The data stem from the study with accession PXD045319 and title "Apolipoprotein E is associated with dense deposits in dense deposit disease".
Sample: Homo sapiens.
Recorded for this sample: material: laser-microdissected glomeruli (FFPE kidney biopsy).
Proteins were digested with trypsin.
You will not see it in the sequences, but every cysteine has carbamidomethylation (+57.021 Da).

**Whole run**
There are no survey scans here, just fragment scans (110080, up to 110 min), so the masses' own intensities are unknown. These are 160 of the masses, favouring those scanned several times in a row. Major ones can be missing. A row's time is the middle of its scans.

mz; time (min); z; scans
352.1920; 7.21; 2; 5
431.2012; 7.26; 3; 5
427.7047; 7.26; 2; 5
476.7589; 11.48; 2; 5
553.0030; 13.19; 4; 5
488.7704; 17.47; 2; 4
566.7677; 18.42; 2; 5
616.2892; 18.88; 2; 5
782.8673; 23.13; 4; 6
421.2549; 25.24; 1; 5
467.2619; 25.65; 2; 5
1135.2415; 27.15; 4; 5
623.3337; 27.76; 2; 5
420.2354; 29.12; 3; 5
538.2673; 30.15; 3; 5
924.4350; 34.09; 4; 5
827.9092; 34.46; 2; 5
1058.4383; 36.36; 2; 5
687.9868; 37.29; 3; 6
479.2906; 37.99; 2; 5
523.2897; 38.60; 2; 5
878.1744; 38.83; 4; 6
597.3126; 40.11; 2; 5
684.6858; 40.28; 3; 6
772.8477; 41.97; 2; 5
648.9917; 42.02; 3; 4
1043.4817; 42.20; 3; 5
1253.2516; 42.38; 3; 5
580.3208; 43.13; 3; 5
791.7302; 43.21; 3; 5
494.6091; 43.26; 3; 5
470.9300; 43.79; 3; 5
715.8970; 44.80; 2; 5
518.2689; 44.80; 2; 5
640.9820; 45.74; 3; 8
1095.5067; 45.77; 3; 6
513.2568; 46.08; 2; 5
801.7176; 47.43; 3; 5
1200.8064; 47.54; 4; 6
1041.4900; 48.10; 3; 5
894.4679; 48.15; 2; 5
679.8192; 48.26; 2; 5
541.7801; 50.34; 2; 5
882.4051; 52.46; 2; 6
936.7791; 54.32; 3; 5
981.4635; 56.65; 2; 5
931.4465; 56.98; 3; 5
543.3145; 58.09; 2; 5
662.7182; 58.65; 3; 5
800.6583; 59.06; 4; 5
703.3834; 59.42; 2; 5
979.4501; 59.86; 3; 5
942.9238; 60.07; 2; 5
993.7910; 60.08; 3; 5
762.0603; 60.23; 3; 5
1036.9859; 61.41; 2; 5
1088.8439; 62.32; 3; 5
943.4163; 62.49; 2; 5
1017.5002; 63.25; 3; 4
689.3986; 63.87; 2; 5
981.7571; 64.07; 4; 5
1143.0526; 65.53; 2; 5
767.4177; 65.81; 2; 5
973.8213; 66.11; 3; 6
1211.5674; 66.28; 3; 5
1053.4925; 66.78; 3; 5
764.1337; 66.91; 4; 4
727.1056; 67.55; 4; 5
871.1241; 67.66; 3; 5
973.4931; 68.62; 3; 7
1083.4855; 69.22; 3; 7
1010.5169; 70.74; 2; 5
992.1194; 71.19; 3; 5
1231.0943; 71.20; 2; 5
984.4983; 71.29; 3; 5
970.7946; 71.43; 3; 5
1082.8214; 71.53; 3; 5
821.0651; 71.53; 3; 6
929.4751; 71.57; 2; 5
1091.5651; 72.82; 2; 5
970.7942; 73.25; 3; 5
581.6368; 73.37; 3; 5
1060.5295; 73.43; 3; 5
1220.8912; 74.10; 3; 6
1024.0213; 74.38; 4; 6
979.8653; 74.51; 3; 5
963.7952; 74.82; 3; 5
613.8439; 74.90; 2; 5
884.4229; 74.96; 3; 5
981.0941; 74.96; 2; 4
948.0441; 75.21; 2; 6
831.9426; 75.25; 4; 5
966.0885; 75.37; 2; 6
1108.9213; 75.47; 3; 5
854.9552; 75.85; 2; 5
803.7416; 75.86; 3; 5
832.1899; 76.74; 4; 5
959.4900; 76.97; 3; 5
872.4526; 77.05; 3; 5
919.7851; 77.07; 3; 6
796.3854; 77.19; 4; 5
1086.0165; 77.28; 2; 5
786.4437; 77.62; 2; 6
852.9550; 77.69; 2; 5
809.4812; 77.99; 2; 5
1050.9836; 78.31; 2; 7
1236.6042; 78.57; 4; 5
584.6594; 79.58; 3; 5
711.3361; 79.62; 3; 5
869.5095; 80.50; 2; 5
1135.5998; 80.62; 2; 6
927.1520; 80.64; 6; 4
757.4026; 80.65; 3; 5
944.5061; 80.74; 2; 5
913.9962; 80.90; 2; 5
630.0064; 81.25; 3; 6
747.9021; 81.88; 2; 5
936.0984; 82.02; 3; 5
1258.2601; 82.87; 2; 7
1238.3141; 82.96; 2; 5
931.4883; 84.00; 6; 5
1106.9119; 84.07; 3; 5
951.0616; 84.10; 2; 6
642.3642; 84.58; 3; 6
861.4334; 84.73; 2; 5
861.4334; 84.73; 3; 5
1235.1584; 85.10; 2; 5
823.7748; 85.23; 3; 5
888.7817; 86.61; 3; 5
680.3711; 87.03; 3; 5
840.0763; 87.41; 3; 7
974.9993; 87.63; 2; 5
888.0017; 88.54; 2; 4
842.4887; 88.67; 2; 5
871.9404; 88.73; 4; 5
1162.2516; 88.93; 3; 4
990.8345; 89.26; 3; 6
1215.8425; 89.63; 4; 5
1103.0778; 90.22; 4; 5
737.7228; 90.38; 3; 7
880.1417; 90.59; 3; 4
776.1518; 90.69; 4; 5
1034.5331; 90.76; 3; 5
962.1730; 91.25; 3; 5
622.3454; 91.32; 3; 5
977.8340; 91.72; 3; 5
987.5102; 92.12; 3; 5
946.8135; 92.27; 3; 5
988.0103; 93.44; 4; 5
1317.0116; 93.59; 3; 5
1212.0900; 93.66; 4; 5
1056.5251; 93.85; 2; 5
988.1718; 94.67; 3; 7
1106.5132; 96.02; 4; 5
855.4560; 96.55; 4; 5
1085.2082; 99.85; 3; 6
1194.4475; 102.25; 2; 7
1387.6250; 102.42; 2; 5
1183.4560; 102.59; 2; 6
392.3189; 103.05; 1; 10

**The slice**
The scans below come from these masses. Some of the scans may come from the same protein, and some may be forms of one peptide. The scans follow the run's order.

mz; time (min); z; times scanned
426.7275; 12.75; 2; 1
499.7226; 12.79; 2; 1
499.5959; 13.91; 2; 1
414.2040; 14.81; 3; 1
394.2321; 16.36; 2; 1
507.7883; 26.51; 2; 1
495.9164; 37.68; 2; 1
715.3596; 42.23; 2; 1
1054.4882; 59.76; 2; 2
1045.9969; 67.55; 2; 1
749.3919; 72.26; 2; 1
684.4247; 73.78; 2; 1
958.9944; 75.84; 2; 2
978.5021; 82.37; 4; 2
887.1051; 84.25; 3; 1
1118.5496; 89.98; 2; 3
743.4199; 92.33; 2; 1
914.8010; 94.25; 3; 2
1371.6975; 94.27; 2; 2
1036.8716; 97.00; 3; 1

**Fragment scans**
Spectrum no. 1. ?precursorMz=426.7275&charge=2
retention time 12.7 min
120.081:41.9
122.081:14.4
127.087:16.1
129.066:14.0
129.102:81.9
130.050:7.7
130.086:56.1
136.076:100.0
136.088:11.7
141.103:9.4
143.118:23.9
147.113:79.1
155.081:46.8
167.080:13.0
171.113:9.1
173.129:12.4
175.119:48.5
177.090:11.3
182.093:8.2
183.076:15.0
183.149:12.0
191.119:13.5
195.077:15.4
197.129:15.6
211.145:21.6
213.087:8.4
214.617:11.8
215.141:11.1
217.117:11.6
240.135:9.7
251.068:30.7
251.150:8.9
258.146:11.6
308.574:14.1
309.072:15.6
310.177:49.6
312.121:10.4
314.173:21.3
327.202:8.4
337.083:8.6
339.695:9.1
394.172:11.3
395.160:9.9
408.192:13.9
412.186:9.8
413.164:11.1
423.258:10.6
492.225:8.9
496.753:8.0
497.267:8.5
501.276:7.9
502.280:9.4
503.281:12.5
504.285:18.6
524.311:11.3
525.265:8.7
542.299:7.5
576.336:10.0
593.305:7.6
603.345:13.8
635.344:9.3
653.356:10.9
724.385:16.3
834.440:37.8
Rank 1: QAETLYK
Reliability: high, 99%
Protein: Kinesin light chain 1 (KLC1, Q07866)
Annotation:
y1-H2O+	129.10
y1-NH3+	130.09
Imm-Y	136.08
y1+	147.11
b2-H2O+	182.09
b2-NH3+	183.08
y2+	310.18
b3-NH3+	312.12
b4-H2O+	412.19
b4-NH3+	413.16
y3+	423.26
y4+	524.31
b5-H2O+	525.27
y5-H2O+	635.34
y5+	653.36
y6+	724.39

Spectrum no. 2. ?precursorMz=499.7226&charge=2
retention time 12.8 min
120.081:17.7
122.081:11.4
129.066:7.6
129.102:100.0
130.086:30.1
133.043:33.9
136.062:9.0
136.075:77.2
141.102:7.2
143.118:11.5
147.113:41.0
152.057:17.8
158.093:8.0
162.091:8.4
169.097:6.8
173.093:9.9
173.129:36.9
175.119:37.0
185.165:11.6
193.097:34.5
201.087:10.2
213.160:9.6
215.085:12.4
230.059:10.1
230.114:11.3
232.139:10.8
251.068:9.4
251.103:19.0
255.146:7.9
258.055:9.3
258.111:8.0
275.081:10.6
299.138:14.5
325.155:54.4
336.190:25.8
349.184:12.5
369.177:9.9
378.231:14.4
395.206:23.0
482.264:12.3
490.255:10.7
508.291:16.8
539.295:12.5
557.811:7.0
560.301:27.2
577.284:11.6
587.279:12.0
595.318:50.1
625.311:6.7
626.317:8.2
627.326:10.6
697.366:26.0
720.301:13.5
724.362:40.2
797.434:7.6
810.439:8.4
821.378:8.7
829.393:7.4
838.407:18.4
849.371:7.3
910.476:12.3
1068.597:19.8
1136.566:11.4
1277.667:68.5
Rank 1: CNESLYGR
Reliability: high, 99%
Protein: Four and a half LIM domains protein 3 (FHL3, Q13643)
Annotation:
a1+	133.04
Imm-Y	136.08
y1-NH3+	158.09
y1+	175.12
y2+	232.14
b2-NH3+	258.06
b2+	275.08
y3+	395.21
y4+	508.29
y5+	595.32
y6+	724.36
y7-NH3+	821.38
y7+	838.41

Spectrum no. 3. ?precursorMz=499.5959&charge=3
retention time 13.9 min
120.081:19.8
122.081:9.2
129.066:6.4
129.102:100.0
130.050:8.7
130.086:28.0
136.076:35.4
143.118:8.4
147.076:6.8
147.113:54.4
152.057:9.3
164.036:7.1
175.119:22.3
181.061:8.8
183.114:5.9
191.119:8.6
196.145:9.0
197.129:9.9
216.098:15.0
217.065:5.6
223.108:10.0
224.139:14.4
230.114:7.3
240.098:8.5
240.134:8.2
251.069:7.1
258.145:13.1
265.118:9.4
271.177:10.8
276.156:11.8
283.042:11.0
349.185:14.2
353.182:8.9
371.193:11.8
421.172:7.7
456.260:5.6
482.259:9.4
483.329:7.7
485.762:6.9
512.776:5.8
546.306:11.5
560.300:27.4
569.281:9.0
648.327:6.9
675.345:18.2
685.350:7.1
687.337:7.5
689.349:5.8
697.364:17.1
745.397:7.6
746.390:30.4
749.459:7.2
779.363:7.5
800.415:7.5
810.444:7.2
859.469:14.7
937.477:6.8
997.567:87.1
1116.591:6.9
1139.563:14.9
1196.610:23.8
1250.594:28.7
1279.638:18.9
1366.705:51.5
Rank 1: KTQN(deam)DVLHAENVK
Reliability: fairly high, 90%
Could also be: KTQ(deam)NDVLHAENVK (very low, 5%)
The doubt is over which residue is modified.
Protein: Radixin (RDX, P35241)
Annotation, taking the likeliest candidate:
y1-H2O+	129.10
y1-NH3+	130.09
y1+	147.11
y6++	349.19
y9++	512.78
y5+	560.30
b10++	569.28
b6+	687.34
y6+	697.36
b7+	800.42
y7+	810.44
b8+	937.48
y10+	1139.56
y11-NH3+	1250.59

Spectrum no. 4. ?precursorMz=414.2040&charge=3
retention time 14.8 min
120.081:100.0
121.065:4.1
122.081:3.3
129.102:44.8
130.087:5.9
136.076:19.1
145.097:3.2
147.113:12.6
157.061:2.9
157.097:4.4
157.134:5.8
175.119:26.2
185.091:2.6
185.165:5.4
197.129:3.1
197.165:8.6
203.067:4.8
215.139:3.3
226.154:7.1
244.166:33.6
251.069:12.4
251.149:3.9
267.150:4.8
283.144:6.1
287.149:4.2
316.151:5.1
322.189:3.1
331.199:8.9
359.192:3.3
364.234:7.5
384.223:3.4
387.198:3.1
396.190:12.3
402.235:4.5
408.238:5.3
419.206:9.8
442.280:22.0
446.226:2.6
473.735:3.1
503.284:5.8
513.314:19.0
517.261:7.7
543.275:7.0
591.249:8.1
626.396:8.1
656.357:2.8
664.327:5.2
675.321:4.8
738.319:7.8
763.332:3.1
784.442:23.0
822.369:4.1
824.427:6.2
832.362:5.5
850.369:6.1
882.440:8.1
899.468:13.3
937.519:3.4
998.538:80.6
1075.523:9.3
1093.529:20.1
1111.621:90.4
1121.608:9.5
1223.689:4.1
Rank 1: FFRN(deam)GDTASPK
Reliability: high, 98%
Protein: Protein disulfide-isomerase (P4HB, P07237)
Annotation:
Imm-F	120.08
y1-H2O+	129.10
y1-NH3+	130.09
y1+	147.11
y3-H2O++	157.10
y2-H2O+	226.15
y2+	244.17
a2+	267.15
y3+	331.20
y4-H2O+	384.22
y4+	402.24
internal FRN(deam)	419.21
y9++	473.74
y5+	503.28
b6+	738.32
y10-H2O+	1075.52
y10+	1093.53

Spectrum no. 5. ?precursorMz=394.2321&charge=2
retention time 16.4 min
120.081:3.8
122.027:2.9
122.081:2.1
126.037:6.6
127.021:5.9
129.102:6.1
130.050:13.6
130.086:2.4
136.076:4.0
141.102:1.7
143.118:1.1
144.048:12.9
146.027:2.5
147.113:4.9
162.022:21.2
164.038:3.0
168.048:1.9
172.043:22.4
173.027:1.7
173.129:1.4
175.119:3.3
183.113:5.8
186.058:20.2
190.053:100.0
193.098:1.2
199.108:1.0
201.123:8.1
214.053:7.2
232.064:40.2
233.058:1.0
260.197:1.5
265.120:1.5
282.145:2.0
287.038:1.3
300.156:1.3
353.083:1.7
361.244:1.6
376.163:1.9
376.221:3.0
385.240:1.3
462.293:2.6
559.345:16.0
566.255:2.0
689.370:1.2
Rank 1: EVPTTLK
Reliability: fairly high, 90%
Protein: Utrophin (UTRN, P46939)
Annotation:
y1-H2O+	129.10
y1-NH3+	130.09
y1+	147.11
a2+	201.12
y2+	260.20
y3+	361.24
y4+	462.29
y5+	559.35

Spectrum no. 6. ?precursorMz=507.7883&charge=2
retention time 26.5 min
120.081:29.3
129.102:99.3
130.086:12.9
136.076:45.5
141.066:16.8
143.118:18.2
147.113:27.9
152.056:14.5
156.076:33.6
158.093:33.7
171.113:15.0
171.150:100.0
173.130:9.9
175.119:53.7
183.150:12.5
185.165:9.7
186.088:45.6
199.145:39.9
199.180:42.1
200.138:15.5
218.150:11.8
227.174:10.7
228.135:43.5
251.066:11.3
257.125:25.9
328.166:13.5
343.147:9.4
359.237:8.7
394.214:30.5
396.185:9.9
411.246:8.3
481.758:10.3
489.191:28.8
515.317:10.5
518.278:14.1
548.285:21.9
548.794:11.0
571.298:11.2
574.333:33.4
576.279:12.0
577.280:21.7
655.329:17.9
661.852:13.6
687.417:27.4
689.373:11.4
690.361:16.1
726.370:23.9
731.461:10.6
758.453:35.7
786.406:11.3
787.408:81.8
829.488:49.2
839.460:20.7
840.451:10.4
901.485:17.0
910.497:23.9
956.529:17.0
Rank 1: NAAALSQALR
Reliability: high, 99%
Protein: Selenoprotein H (SELENOH, Q8IZQ5)
Annotation:
a2+	158.09
y1+	175.12
b2+	186.09
b3+	257.13
b4+	328.17
y3+	359.24
y5+	574.33
y6+	687.42
y7+	758.45
y8+	829.49
b9+	840.45

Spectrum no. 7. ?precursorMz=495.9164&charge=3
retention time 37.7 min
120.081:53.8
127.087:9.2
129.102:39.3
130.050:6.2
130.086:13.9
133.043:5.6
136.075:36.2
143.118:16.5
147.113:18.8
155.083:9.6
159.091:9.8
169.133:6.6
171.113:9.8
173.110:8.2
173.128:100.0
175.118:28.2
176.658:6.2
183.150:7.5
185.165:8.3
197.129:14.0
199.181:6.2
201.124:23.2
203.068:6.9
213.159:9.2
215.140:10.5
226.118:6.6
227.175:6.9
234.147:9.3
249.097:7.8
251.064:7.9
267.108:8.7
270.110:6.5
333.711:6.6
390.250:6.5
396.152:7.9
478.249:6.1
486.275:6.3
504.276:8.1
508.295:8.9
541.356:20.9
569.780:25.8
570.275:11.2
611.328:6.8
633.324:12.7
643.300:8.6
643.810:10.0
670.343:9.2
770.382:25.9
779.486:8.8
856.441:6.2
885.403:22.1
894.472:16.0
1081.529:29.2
Rank 1: SLFGPVDHEELSR
Reliability: high, 99%
Protein: Cyclin-dependent kinase inhibitor 1C (CDKN1C, P49918)
Annotation:
Imm-F	120.08
internal GP-CO	127.09
internal GP	155.08
internal PV-CO	169.13
a2+	173.13
y1+	175.12
internal PV	197.13
b2+	201.12
internal HE-H2O	249.10
internal HE	267.11
internal HEE	396.15
y4-H2O+	486.28
y4+	504.28
y10++	569.78
y5+	633.32
y11++	643.30
y6+	770.38
y7+	885.40
y9+	1081.53

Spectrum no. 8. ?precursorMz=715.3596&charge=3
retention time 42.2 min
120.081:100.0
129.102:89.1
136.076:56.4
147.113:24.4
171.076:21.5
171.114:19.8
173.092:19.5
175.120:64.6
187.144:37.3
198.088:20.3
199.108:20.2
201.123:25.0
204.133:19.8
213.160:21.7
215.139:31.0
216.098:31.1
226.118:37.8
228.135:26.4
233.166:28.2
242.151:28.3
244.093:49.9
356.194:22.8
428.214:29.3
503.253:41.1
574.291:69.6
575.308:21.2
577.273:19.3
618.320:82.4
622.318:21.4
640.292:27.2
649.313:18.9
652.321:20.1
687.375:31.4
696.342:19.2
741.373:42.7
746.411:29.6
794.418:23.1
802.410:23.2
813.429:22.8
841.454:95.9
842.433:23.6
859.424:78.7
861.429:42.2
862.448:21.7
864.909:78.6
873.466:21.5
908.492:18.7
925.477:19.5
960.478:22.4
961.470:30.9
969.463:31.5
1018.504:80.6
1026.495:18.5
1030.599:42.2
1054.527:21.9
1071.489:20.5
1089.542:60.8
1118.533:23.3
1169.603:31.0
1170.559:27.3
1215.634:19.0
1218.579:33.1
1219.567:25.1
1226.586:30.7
Rank 1: AR(cit)PFPDGLAEDIDKGEVSAR
Reliability: very low, 25%
Could also be: ARPFPDGLAEDIDKGEVSAR via the M+1 peak (very low, 10%)
The extra dalton could be deamidation or an isotope peak.
Protein: Elongation factor 2 (EEF2, P13639), if the peptide is right
Annotation, taking the likeliest candidate:
Imm-F	120.08
y1+	175.12
b8++	428.21
b11-NH3++	577.27
y6+	618.32
y7+	746.41
y8+	861.43
y10+	1089.54
b11+	1170.56
y11+	1218.58

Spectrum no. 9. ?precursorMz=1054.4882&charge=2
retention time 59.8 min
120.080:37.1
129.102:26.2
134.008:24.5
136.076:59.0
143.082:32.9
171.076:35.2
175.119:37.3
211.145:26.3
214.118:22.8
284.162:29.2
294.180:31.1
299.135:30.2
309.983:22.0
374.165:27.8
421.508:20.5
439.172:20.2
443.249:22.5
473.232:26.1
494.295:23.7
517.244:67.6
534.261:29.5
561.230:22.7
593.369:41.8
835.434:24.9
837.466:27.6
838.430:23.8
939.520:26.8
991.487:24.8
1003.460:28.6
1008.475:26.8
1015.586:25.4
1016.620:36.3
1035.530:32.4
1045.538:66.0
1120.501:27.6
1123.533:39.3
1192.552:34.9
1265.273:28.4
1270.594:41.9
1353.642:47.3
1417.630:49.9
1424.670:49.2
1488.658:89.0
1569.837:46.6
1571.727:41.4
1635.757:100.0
Rank 1: ATSNVFAM(ox)FDQSQ(deam)IQEFK
Reliability: low, 50%
Could also be: ATSNVFAM(ox)FDQSQIQ(deam)EFK (very low, 25%); ATSNVFAM(ox)FDQ(deam)SQIQEFK (very low, 10%)
The doubt is over which residue is modified.
Protein: Myosin regulatory light chain 12A (MYL12A, P19105) (or a close relative)
Annotation, taking the likeliest candidate:
Imm-F	120.08
y1-H2O+	129.10
y2+	294.18
b4+	374.17
b5+	473.23
y4-NH3+	534.26
y8-NH3+	991.49
y9+	1123.53
y10+	1270.59
y11+	1417.63
y12-CH4SO+	1424.67
y12+	1488.66
y13-CH4SO+	1571.73
y13+	1635.76

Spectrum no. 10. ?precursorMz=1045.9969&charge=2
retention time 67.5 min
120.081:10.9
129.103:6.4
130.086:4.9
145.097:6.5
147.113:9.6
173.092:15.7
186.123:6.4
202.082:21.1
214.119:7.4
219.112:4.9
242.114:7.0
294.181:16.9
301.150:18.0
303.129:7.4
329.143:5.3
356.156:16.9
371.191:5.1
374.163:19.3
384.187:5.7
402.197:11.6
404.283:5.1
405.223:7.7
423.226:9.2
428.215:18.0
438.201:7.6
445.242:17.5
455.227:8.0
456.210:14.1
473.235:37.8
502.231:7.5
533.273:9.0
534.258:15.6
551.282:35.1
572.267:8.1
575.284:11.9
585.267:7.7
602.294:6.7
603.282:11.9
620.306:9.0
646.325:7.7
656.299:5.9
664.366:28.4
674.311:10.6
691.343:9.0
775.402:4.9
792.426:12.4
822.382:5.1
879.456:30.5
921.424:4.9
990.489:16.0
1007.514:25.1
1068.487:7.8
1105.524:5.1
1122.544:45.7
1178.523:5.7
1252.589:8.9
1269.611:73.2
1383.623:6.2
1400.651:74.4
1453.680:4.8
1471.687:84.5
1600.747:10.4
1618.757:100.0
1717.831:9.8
Rank 1: ATSNVFAMFDQSQIQEFK
Reliability: high, 99%
Protein: Myosin regulatory light chain 12A (MYL12A, P19105) (or a close relative)
Annotation:
Imm-F	120.08
y1-H2O+	129.10
y1-NH3+	130.09
a2+	145.10
y1+	147.11
b2+	173.09
internal NV-CO	186.12
internal SN	202.08
internal NV	214.12
internal FA	219.11
b3-H2O+	242.11
y2+	294.18
internal SNV	301.15
internal TSN	303.13
b4-H2O+	356.16
internal IQE	371.19
b4+	374.16
internal TSNV	402.20
y3+	423.23
a5+	445.24
b5-H2O+	455.23
b5-NH3+	456.21
b5+	473.24
y4-H2O+	533.27
y4-NH3+	534.26
y4+	551.28
b6-H2O+	602.29
b6-NH3+	603.28
b6+	620.31
y5+	664.37
b7-NH3+	674.31
b7+	691.34
y6-NH3+	775.40
y6+	792.43
b8+	822.38
y7+	879.46
y8-NH3+	990.49
y8+	1007.51
y9-NH3+	1105.52
y9+	1122.54
y10-NH3+	1252.59
y10+	1269.61
y11-NH3+	1383.62
y11+	1400.65
y12-H2O+	1453.68
y12+	1471.69
y13-H2O+	1600.75
y13+	1618.76
y14+	1717.83

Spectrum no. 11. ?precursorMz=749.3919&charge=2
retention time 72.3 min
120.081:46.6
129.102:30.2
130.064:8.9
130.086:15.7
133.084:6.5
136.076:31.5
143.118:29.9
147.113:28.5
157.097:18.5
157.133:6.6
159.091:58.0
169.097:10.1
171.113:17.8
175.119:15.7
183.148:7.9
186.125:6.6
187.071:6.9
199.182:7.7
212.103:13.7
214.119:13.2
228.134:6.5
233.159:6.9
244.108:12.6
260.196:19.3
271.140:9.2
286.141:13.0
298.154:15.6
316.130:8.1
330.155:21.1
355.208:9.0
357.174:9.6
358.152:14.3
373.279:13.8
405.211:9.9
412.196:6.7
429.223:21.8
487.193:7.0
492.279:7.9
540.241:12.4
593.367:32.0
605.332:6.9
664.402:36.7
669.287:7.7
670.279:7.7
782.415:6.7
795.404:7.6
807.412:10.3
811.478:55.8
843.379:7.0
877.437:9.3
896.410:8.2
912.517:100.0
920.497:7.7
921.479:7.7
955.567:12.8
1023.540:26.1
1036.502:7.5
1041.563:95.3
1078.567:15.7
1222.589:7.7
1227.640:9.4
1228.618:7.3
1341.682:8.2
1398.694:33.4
Rank 1: VGGGWETFAGYLLK
Reliability: high, 99%
Protein: Growth arrest-specific protein 2 (GAS2, O43903)
Annotation:
Imm-F	120.08
a2+	129.10
y1-NH3+	130.09
Imm-Y	136.08
y1+	147.11
b2+	157.10
Imm-W	159.09
a3+	186.13
b3+	214.12
internal GW	244.11
y2+	260.20
b4+	271.14
internal WE	316.13
internal GGGW	358.15
y3+	373.28
internal AGYL	405.21
y5+	593.37
y6+	664.40
y7+	811.48
y8+	912.52
y9-H2O+	1023.54
y9+	1041.56
y10+	1227.64
y12+	1341.68
y13+	1398.69

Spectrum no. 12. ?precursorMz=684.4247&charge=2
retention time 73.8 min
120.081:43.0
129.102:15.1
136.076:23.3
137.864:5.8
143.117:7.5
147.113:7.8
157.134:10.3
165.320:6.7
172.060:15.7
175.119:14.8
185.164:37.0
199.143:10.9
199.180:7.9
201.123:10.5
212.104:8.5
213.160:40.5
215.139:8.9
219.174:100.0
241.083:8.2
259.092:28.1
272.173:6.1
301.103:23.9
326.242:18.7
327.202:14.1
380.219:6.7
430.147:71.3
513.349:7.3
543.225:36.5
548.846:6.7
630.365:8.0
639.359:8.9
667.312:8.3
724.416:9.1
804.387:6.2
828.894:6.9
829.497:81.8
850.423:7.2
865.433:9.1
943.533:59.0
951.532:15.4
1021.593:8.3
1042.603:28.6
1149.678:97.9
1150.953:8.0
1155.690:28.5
Rank 1: LVLVNPSFLLPR
Reliability: high, 99%
Protein: Cullin-associated NEDD8-dissociated protein 2 (CAND2, O75155)
Annotation:
Imm-F	120.08
y1+	175.12
a2+	185.16
b2+	213.16
y2+	272.17
b3+	326.24
internal LVN	327.20
y7+	829.50
y8+	943.53
y9+	1042.60
y10+	1155.69

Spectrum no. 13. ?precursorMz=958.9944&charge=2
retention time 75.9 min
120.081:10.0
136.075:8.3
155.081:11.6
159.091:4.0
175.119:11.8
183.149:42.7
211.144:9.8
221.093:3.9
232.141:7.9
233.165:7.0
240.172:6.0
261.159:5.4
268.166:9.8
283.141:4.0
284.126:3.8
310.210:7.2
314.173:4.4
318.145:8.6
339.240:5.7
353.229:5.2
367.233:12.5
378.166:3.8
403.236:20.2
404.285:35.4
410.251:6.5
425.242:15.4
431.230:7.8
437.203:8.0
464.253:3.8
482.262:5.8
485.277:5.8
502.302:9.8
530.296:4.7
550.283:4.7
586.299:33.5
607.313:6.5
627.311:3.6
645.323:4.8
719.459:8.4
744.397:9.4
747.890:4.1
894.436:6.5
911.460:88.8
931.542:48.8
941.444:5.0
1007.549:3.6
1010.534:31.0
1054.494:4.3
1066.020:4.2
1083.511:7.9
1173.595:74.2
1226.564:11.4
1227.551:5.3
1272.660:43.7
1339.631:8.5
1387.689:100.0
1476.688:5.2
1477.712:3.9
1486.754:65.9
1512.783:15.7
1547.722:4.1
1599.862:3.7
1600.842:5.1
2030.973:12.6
Rank 1: YGPIVDVYVPLDFYTR
Reliability: high, 99%
Protein: Serine/arginine-rich splicing factor 10 (SRSF10, O75494)
Annotation:
Imm-F	120.08
Imm-Y	136.08
internal GP	155.08
y1+	175.12
internal PI-CO	183.15
internal PI	211.14
b2+	221.09
internal GPI	268.17
internal PIV	310.21
internal VDV	314.17
b3+	318.15
internal GPIV	367.23
internal DVY	378.17
a4+	403.24
internal PIVD	425.24
b4+	431.23
a5+	502.30
b5+	530.30
y4+	586.30
b6-H2O+	627.31
b6+	645.32
b7+	744.40
y7-NH3+	894.44
y7+	911.46
y8+	1010.53
y9+	1173.60
y10+	1272.66
y11+	1387.69
y12+	1486.75
y13+	1599.86

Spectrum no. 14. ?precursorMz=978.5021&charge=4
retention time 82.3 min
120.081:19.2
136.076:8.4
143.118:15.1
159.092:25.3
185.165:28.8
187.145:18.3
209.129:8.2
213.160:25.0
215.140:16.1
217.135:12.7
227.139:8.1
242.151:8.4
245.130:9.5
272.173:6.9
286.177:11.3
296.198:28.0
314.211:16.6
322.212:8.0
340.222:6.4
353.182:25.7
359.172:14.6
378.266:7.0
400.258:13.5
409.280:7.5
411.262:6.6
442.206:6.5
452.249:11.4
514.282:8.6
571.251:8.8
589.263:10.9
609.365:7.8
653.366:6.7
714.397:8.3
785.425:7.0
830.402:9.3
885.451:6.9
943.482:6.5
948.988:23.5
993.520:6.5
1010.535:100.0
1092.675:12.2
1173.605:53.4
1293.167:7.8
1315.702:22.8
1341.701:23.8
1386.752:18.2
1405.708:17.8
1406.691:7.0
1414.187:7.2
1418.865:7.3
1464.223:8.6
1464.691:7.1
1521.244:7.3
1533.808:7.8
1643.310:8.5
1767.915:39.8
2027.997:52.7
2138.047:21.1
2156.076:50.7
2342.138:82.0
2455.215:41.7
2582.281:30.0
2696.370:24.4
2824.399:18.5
Rank 1: IVTIAEPFNTELQLWQMESFFAK(me)YPQAGAGEKPR
Reliability: fairly high, 90%
Protein: Glutamyl aminopeptidase (ENPEP, Q07075)
Annotation:
Imm-F	120.08
Imm-Y	136.08
Imm-W	159.09
a2+	185.17
internal TI-CO	187.15
b2+	213.16
internal TI	215.14
internal PF-CO	217.14
internal LQ	242.15
internal PF	245.13
y2+	272.17
internal TIA	286.18
b3-H2O+	296.20
b3+	314.21
internal PFN	359.17
b4-H2O+	409.28
internal PFNTE	589.26
b6-H2O+	609.37
y7+	714.40
y8+	785.43
y17++	948.99
y10-NH3+	993.52
y10+	1010.54
y11+	1173.61
y12+	1315.70
y13+	1386.75
y14+	1533.81
y16+	1767.92
y18+	2028.00
y19-H2O+	2138.05
y19+	2156.08
y20+	2342.14
y21+	2455.22
y23+	2696.37

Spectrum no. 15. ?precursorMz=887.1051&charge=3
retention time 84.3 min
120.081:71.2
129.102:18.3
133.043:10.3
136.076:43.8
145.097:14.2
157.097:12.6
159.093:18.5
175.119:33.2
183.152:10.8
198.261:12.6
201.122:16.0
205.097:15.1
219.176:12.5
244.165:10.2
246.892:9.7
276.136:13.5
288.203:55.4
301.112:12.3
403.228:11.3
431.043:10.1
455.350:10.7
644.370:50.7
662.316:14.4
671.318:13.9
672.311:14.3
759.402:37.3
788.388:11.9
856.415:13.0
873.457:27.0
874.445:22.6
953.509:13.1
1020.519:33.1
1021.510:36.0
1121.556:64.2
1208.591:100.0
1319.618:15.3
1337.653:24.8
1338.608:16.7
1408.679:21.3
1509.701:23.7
Rank 1: N(deam)GQGFALVYSITAQSTFNDLQDLR
Reliability: medium, 75%
Could also be: NGQ(deam)GFALVYSITAQSTFNDLQDLR (very low, 10%); NGQGFALVYSITAQ(deam)STFNDLQDLR (very low, 5%)
The doubt is over which residue is modified.
Protein: Ras-related protein Rap-1b (RAP1B, P61224) (or a close relative)
Annotation, taking the likeliest candidate:
Imm-F	120.08
Imm-Y	136.08
y1+	175.12
internal SI	201.12
internal GF	205.10
internal GFA	276.14
y2+	288.20
b3+	301.11
y3+	403.23
y5+	644.37
b7-H2O+	671.32
b7-NH3+	672.31
y6+	759.40
b8+	788.39
y7-NH3+	856.42
y7+	873.46
y8+	1020.52
y9+	1121.56
y10+	1208.59
y11-NH3+	1319.62

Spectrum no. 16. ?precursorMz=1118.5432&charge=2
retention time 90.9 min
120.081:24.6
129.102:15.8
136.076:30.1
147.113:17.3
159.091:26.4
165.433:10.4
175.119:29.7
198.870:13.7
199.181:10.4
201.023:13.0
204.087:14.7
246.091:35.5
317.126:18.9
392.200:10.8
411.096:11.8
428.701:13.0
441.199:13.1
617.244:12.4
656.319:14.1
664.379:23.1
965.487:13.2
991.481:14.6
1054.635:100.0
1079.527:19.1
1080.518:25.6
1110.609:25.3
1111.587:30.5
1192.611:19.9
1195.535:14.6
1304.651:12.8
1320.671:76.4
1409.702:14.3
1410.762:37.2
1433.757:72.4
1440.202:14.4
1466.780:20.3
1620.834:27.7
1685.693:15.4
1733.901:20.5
Rank 1: NMAWNWIQLNWDYLVNR
Reliability: high, 99%
Protein: Glutamyl aminopeptidase (ENPEP, Q07075)
Annotation:
Imm-Y	136.08
Imm-W	159.09
y1+	175.12
b2+	246.09
b3+	317.13
b5+	617.24
y5+	664.38
y7+	965.49
y8+	1079.53
y9+	1192.61
y10+	1320.67
y11+	1433.76

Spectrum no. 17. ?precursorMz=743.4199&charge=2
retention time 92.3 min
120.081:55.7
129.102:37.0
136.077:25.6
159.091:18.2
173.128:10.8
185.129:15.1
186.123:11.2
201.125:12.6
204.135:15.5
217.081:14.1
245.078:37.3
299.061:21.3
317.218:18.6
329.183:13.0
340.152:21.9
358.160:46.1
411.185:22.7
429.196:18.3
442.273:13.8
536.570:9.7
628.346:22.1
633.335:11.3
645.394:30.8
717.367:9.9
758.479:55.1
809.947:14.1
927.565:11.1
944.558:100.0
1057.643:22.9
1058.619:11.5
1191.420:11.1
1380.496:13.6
Rank 1: EDLALWLTNLLGK
Reliability: high, 99%
Protein: Growth arrest-specific protein 2 (GAS2, O43903)
Annotation:
y1-H2O+	129.10
Imm-W	159.09
internal LA	185.13
y2-H2O+	186.12
y2+	204.14
a2+	217.08
b2+	245.08
y3+	317.22
internal LTN	329.18
b3-H2O+	340.15
b3+	358.16
b4-H2O+	411.19
b4+	429.20
y6+	645.39
y7+	758.48
y8+	944.56
y9+	1057.64

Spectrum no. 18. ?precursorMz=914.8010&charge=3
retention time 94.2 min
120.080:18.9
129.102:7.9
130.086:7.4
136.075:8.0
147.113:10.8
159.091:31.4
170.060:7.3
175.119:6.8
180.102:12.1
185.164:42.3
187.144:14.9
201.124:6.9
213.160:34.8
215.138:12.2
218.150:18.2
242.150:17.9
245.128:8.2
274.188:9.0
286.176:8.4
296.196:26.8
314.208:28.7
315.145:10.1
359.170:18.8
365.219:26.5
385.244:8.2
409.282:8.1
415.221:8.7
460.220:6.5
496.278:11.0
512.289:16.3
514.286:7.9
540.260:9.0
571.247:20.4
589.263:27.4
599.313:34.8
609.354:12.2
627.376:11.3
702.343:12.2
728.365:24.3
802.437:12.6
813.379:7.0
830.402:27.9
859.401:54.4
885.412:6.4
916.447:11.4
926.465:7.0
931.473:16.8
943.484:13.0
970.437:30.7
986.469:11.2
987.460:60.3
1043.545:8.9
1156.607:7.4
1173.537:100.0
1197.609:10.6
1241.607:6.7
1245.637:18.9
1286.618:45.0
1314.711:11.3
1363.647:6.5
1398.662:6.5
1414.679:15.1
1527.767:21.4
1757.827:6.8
Relative to scan 14, the neutral mass is about 1168.60 Da lighter. The peaks in common include that scan's b2+ and b3+. Shifted by that mass: that scan's y13+ to 218.15 (y2+ here), y14+ to 365.22 (y3+ here), y16+ to 599.31 (y5+ here), y18+ to 859.40 (y7+ here), y19+ to 987.46 (y8+ here).
Rank 1: IVTIAEPFNTELQLWQMESFFAK
Reliability: high, 99%
Protein: Glutamyl aminopeptidase (ENPEP, Q07075)
Annotation:
Imm-F	120.08
y1-H2O+	129.10
y1-NH3+	130.09
y1+	147.11
Imm-W	159.09
a2+	185.16
internal TI-CO	187.14
y2-NH3+	201.12
b2+	213.16
internal TI	215.14
y2+	218.15
internal LQ	242.15
internal PF	245.13
internal TIA	286.18
b3-H2O+	296.20
b3+	314.21
internal WQ	315.15
internal PFN	359.17
y3+	365.22
internal VTIA	385.24
b4-H2O+	409.28
internal TIAE	415.22
internal PFNT	460.22
y4+	512.29
internal PFNTE	589.26
y5+	599.31
b6-H2O+	609.35
b6+	627.38
internal PFNTEL	702.34
y6+	728.37
y7+	859.40
y8-NH3+	970.44
y8+	987.46
y9+	1173.54
b11-H2O+	1197.61
y10+	1286.62
y11+	1414.68
y12+	1527.77

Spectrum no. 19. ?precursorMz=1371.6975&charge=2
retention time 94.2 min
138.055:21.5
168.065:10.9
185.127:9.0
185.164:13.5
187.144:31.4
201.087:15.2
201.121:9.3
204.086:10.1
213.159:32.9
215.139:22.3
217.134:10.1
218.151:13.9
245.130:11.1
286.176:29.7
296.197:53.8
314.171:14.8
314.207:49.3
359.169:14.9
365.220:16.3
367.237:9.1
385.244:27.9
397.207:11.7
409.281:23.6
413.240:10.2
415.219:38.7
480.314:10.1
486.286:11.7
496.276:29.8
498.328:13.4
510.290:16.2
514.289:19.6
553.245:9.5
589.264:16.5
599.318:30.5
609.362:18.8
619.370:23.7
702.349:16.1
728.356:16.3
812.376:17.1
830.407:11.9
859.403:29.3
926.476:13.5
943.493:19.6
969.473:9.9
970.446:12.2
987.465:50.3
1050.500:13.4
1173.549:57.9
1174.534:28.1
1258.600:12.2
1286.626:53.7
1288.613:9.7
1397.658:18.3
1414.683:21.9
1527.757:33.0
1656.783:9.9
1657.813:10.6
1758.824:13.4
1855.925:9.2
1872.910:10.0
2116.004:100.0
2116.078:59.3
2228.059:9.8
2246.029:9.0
The same neutral mass as scan 18, at another charge and at about the same time. The peaks in common include scan 18's y5+, y6+, y7+, y8+, y9+, y10+, y11+ and y12+.
Rank 1: IVTIAEPFNTELQLWQMESFFAK
Reliability: high, 99%
Protein: Glutamyl aminopeptidase (ENPEP, Q07075)
Annotation:
internal IA	185.13
a2+	185.16
internal TI-CO	187.14
internal AE	201.09
y2-NH3+	201.12
b2+	213.16
internal TI	215.14
internal PF-CO	217.13
y2+	218.15
internal PF	245.13
internal TIA	286.18
b3-H2O+	296.20
internal IAE	314.17
b3+	314.21
internal PFN	359.17
y3+	365.22
internal VTIA	385.24
b4-H2O+	409.28
internal TIAE	415.22
b5-H2O+	480.31
b5+	498.33
internal PFNTE	589.26
y5+	599.32
b6-H2O+	609.36
internal PFNTEL	702.35
y6+	728.36
y7+	859.40
y8-NH3+	970.45
y8+	987.47
y9+	1173.55
y10+	1286.63
y11-NH3+	1397.66
y11+	1414.68
y12+	1527.76
y13+	1656.78
y17+	2116.00
y18-NH3+	2228.06

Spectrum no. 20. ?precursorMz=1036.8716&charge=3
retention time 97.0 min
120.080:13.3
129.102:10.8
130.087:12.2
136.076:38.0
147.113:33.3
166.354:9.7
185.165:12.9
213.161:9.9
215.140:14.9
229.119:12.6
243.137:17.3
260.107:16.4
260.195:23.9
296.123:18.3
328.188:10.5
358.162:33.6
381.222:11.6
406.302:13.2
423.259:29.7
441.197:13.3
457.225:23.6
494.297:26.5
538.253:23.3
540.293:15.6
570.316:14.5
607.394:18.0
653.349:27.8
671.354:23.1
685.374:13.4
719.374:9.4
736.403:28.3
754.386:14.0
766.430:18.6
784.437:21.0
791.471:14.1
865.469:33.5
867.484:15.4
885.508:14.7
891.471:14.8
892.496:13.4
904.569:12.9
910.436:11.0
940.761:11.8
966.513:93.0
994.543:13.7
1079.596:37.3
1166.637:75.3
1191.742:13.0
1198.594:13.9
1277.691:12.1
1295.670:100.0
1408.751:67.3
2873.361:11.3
Rank 1: VLDELTLTKADLEMQIESLTEELAYLK
Reliability: fairly high, 90%
Annotation:
y1-H2O+	129.10
y1-NH3+	130.09
Imm-Y	136.08
y1+	147.11
a2+	185.17
b2+	213.16
internal LT	215.14
internal LD	229.12
internal MQ	260.11
y2+	260.20
b3+	328.19
internal LDE	358.16
y3+	423.26
b4+	457.23
y4+	494.30
y9++	540.29
b5+	570.32
b6-H2O+	653.35
b6+	671.35
b7-H2O+	766.43
b7+	784.44
y7+	865.47
b8-H2O+	867.48
b8+	885.51
y8+	966.51
y9+	1079.60
y10+	1166.64
y11+	1295.67
y12+	1408.75

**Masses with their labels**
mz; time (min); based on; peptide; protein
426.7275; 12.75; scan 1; QAETLYK; KLC1
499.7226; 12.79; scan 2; CNESLYGR; FHL3
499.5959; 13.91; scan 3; KTQN(deam)DVLHAENVK (site uncertain); RDX
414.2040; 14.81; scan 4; FFRN(deam)GDTASPK; P4HB
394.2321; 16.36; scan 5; EVPTTLK; UTRN
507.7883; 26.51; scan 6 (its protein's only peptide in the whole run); NAAALSQALR; SELENOH (rests on one peptide)
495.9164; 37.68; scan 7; SLFGPVDHEELSR; CDKN1C
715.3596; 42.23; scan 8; AR(cit)PFPDGLAEDIDKGEVSAR (only a guess); EEF2, if the peptide is right
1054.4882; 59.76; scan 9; ATSNVFAM(ox)FDQSQ(deam)IQEFK (site uncertain); MYL12A (or a close relative)
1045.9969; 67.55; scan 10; ATSNVFAMFDQSQIQEFK; MYL12A (or a close relative)
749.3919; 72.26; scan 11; VGGGWETFAGYLLK; GAS2
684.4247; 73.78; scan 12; LVLVNPSFLLPR; CAND2
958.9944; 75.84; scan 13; YGPIVDVYVPLDFYTR; SRSF10
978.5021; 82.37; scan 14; IVTIAEPFNTELQLWQMESFFAK(me)YPQAGAGEKPR; ENPEP
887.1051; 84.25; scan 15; N(deam)GQGFALVYSITAQSTFNDLQDLR (site uncertain); RAP1B (or a close relative)
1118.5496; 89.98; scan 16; NMAWNWIQLNWDYLVNR; ENPEP
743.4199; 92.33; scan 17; EDLALWLTNLLGK; GAS2
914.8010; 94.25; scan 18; IVTIAEPFNTELQLWQMESFFAK; ENPEP
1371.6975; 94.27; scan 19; IVTIAEPFNTELQLWQMESFFAK; ENPEP
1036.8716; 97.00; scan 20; VLDELTLTKADLEMQIESLTEELAYLK; -

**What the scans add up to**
- Scans 11 and 17: 2 peptides of Growth arrest-specific protein 2 (GAS2, O43903). These scans cover residues 38-50 and 252-265 of its 313 residues.
- Scans 14, 16, 18 and 19: 3 peptides of Glutamyl aminopeptidase (ENPEP, Q07075). These scans cover residues 865-881 and 892-925 of its 957 residues.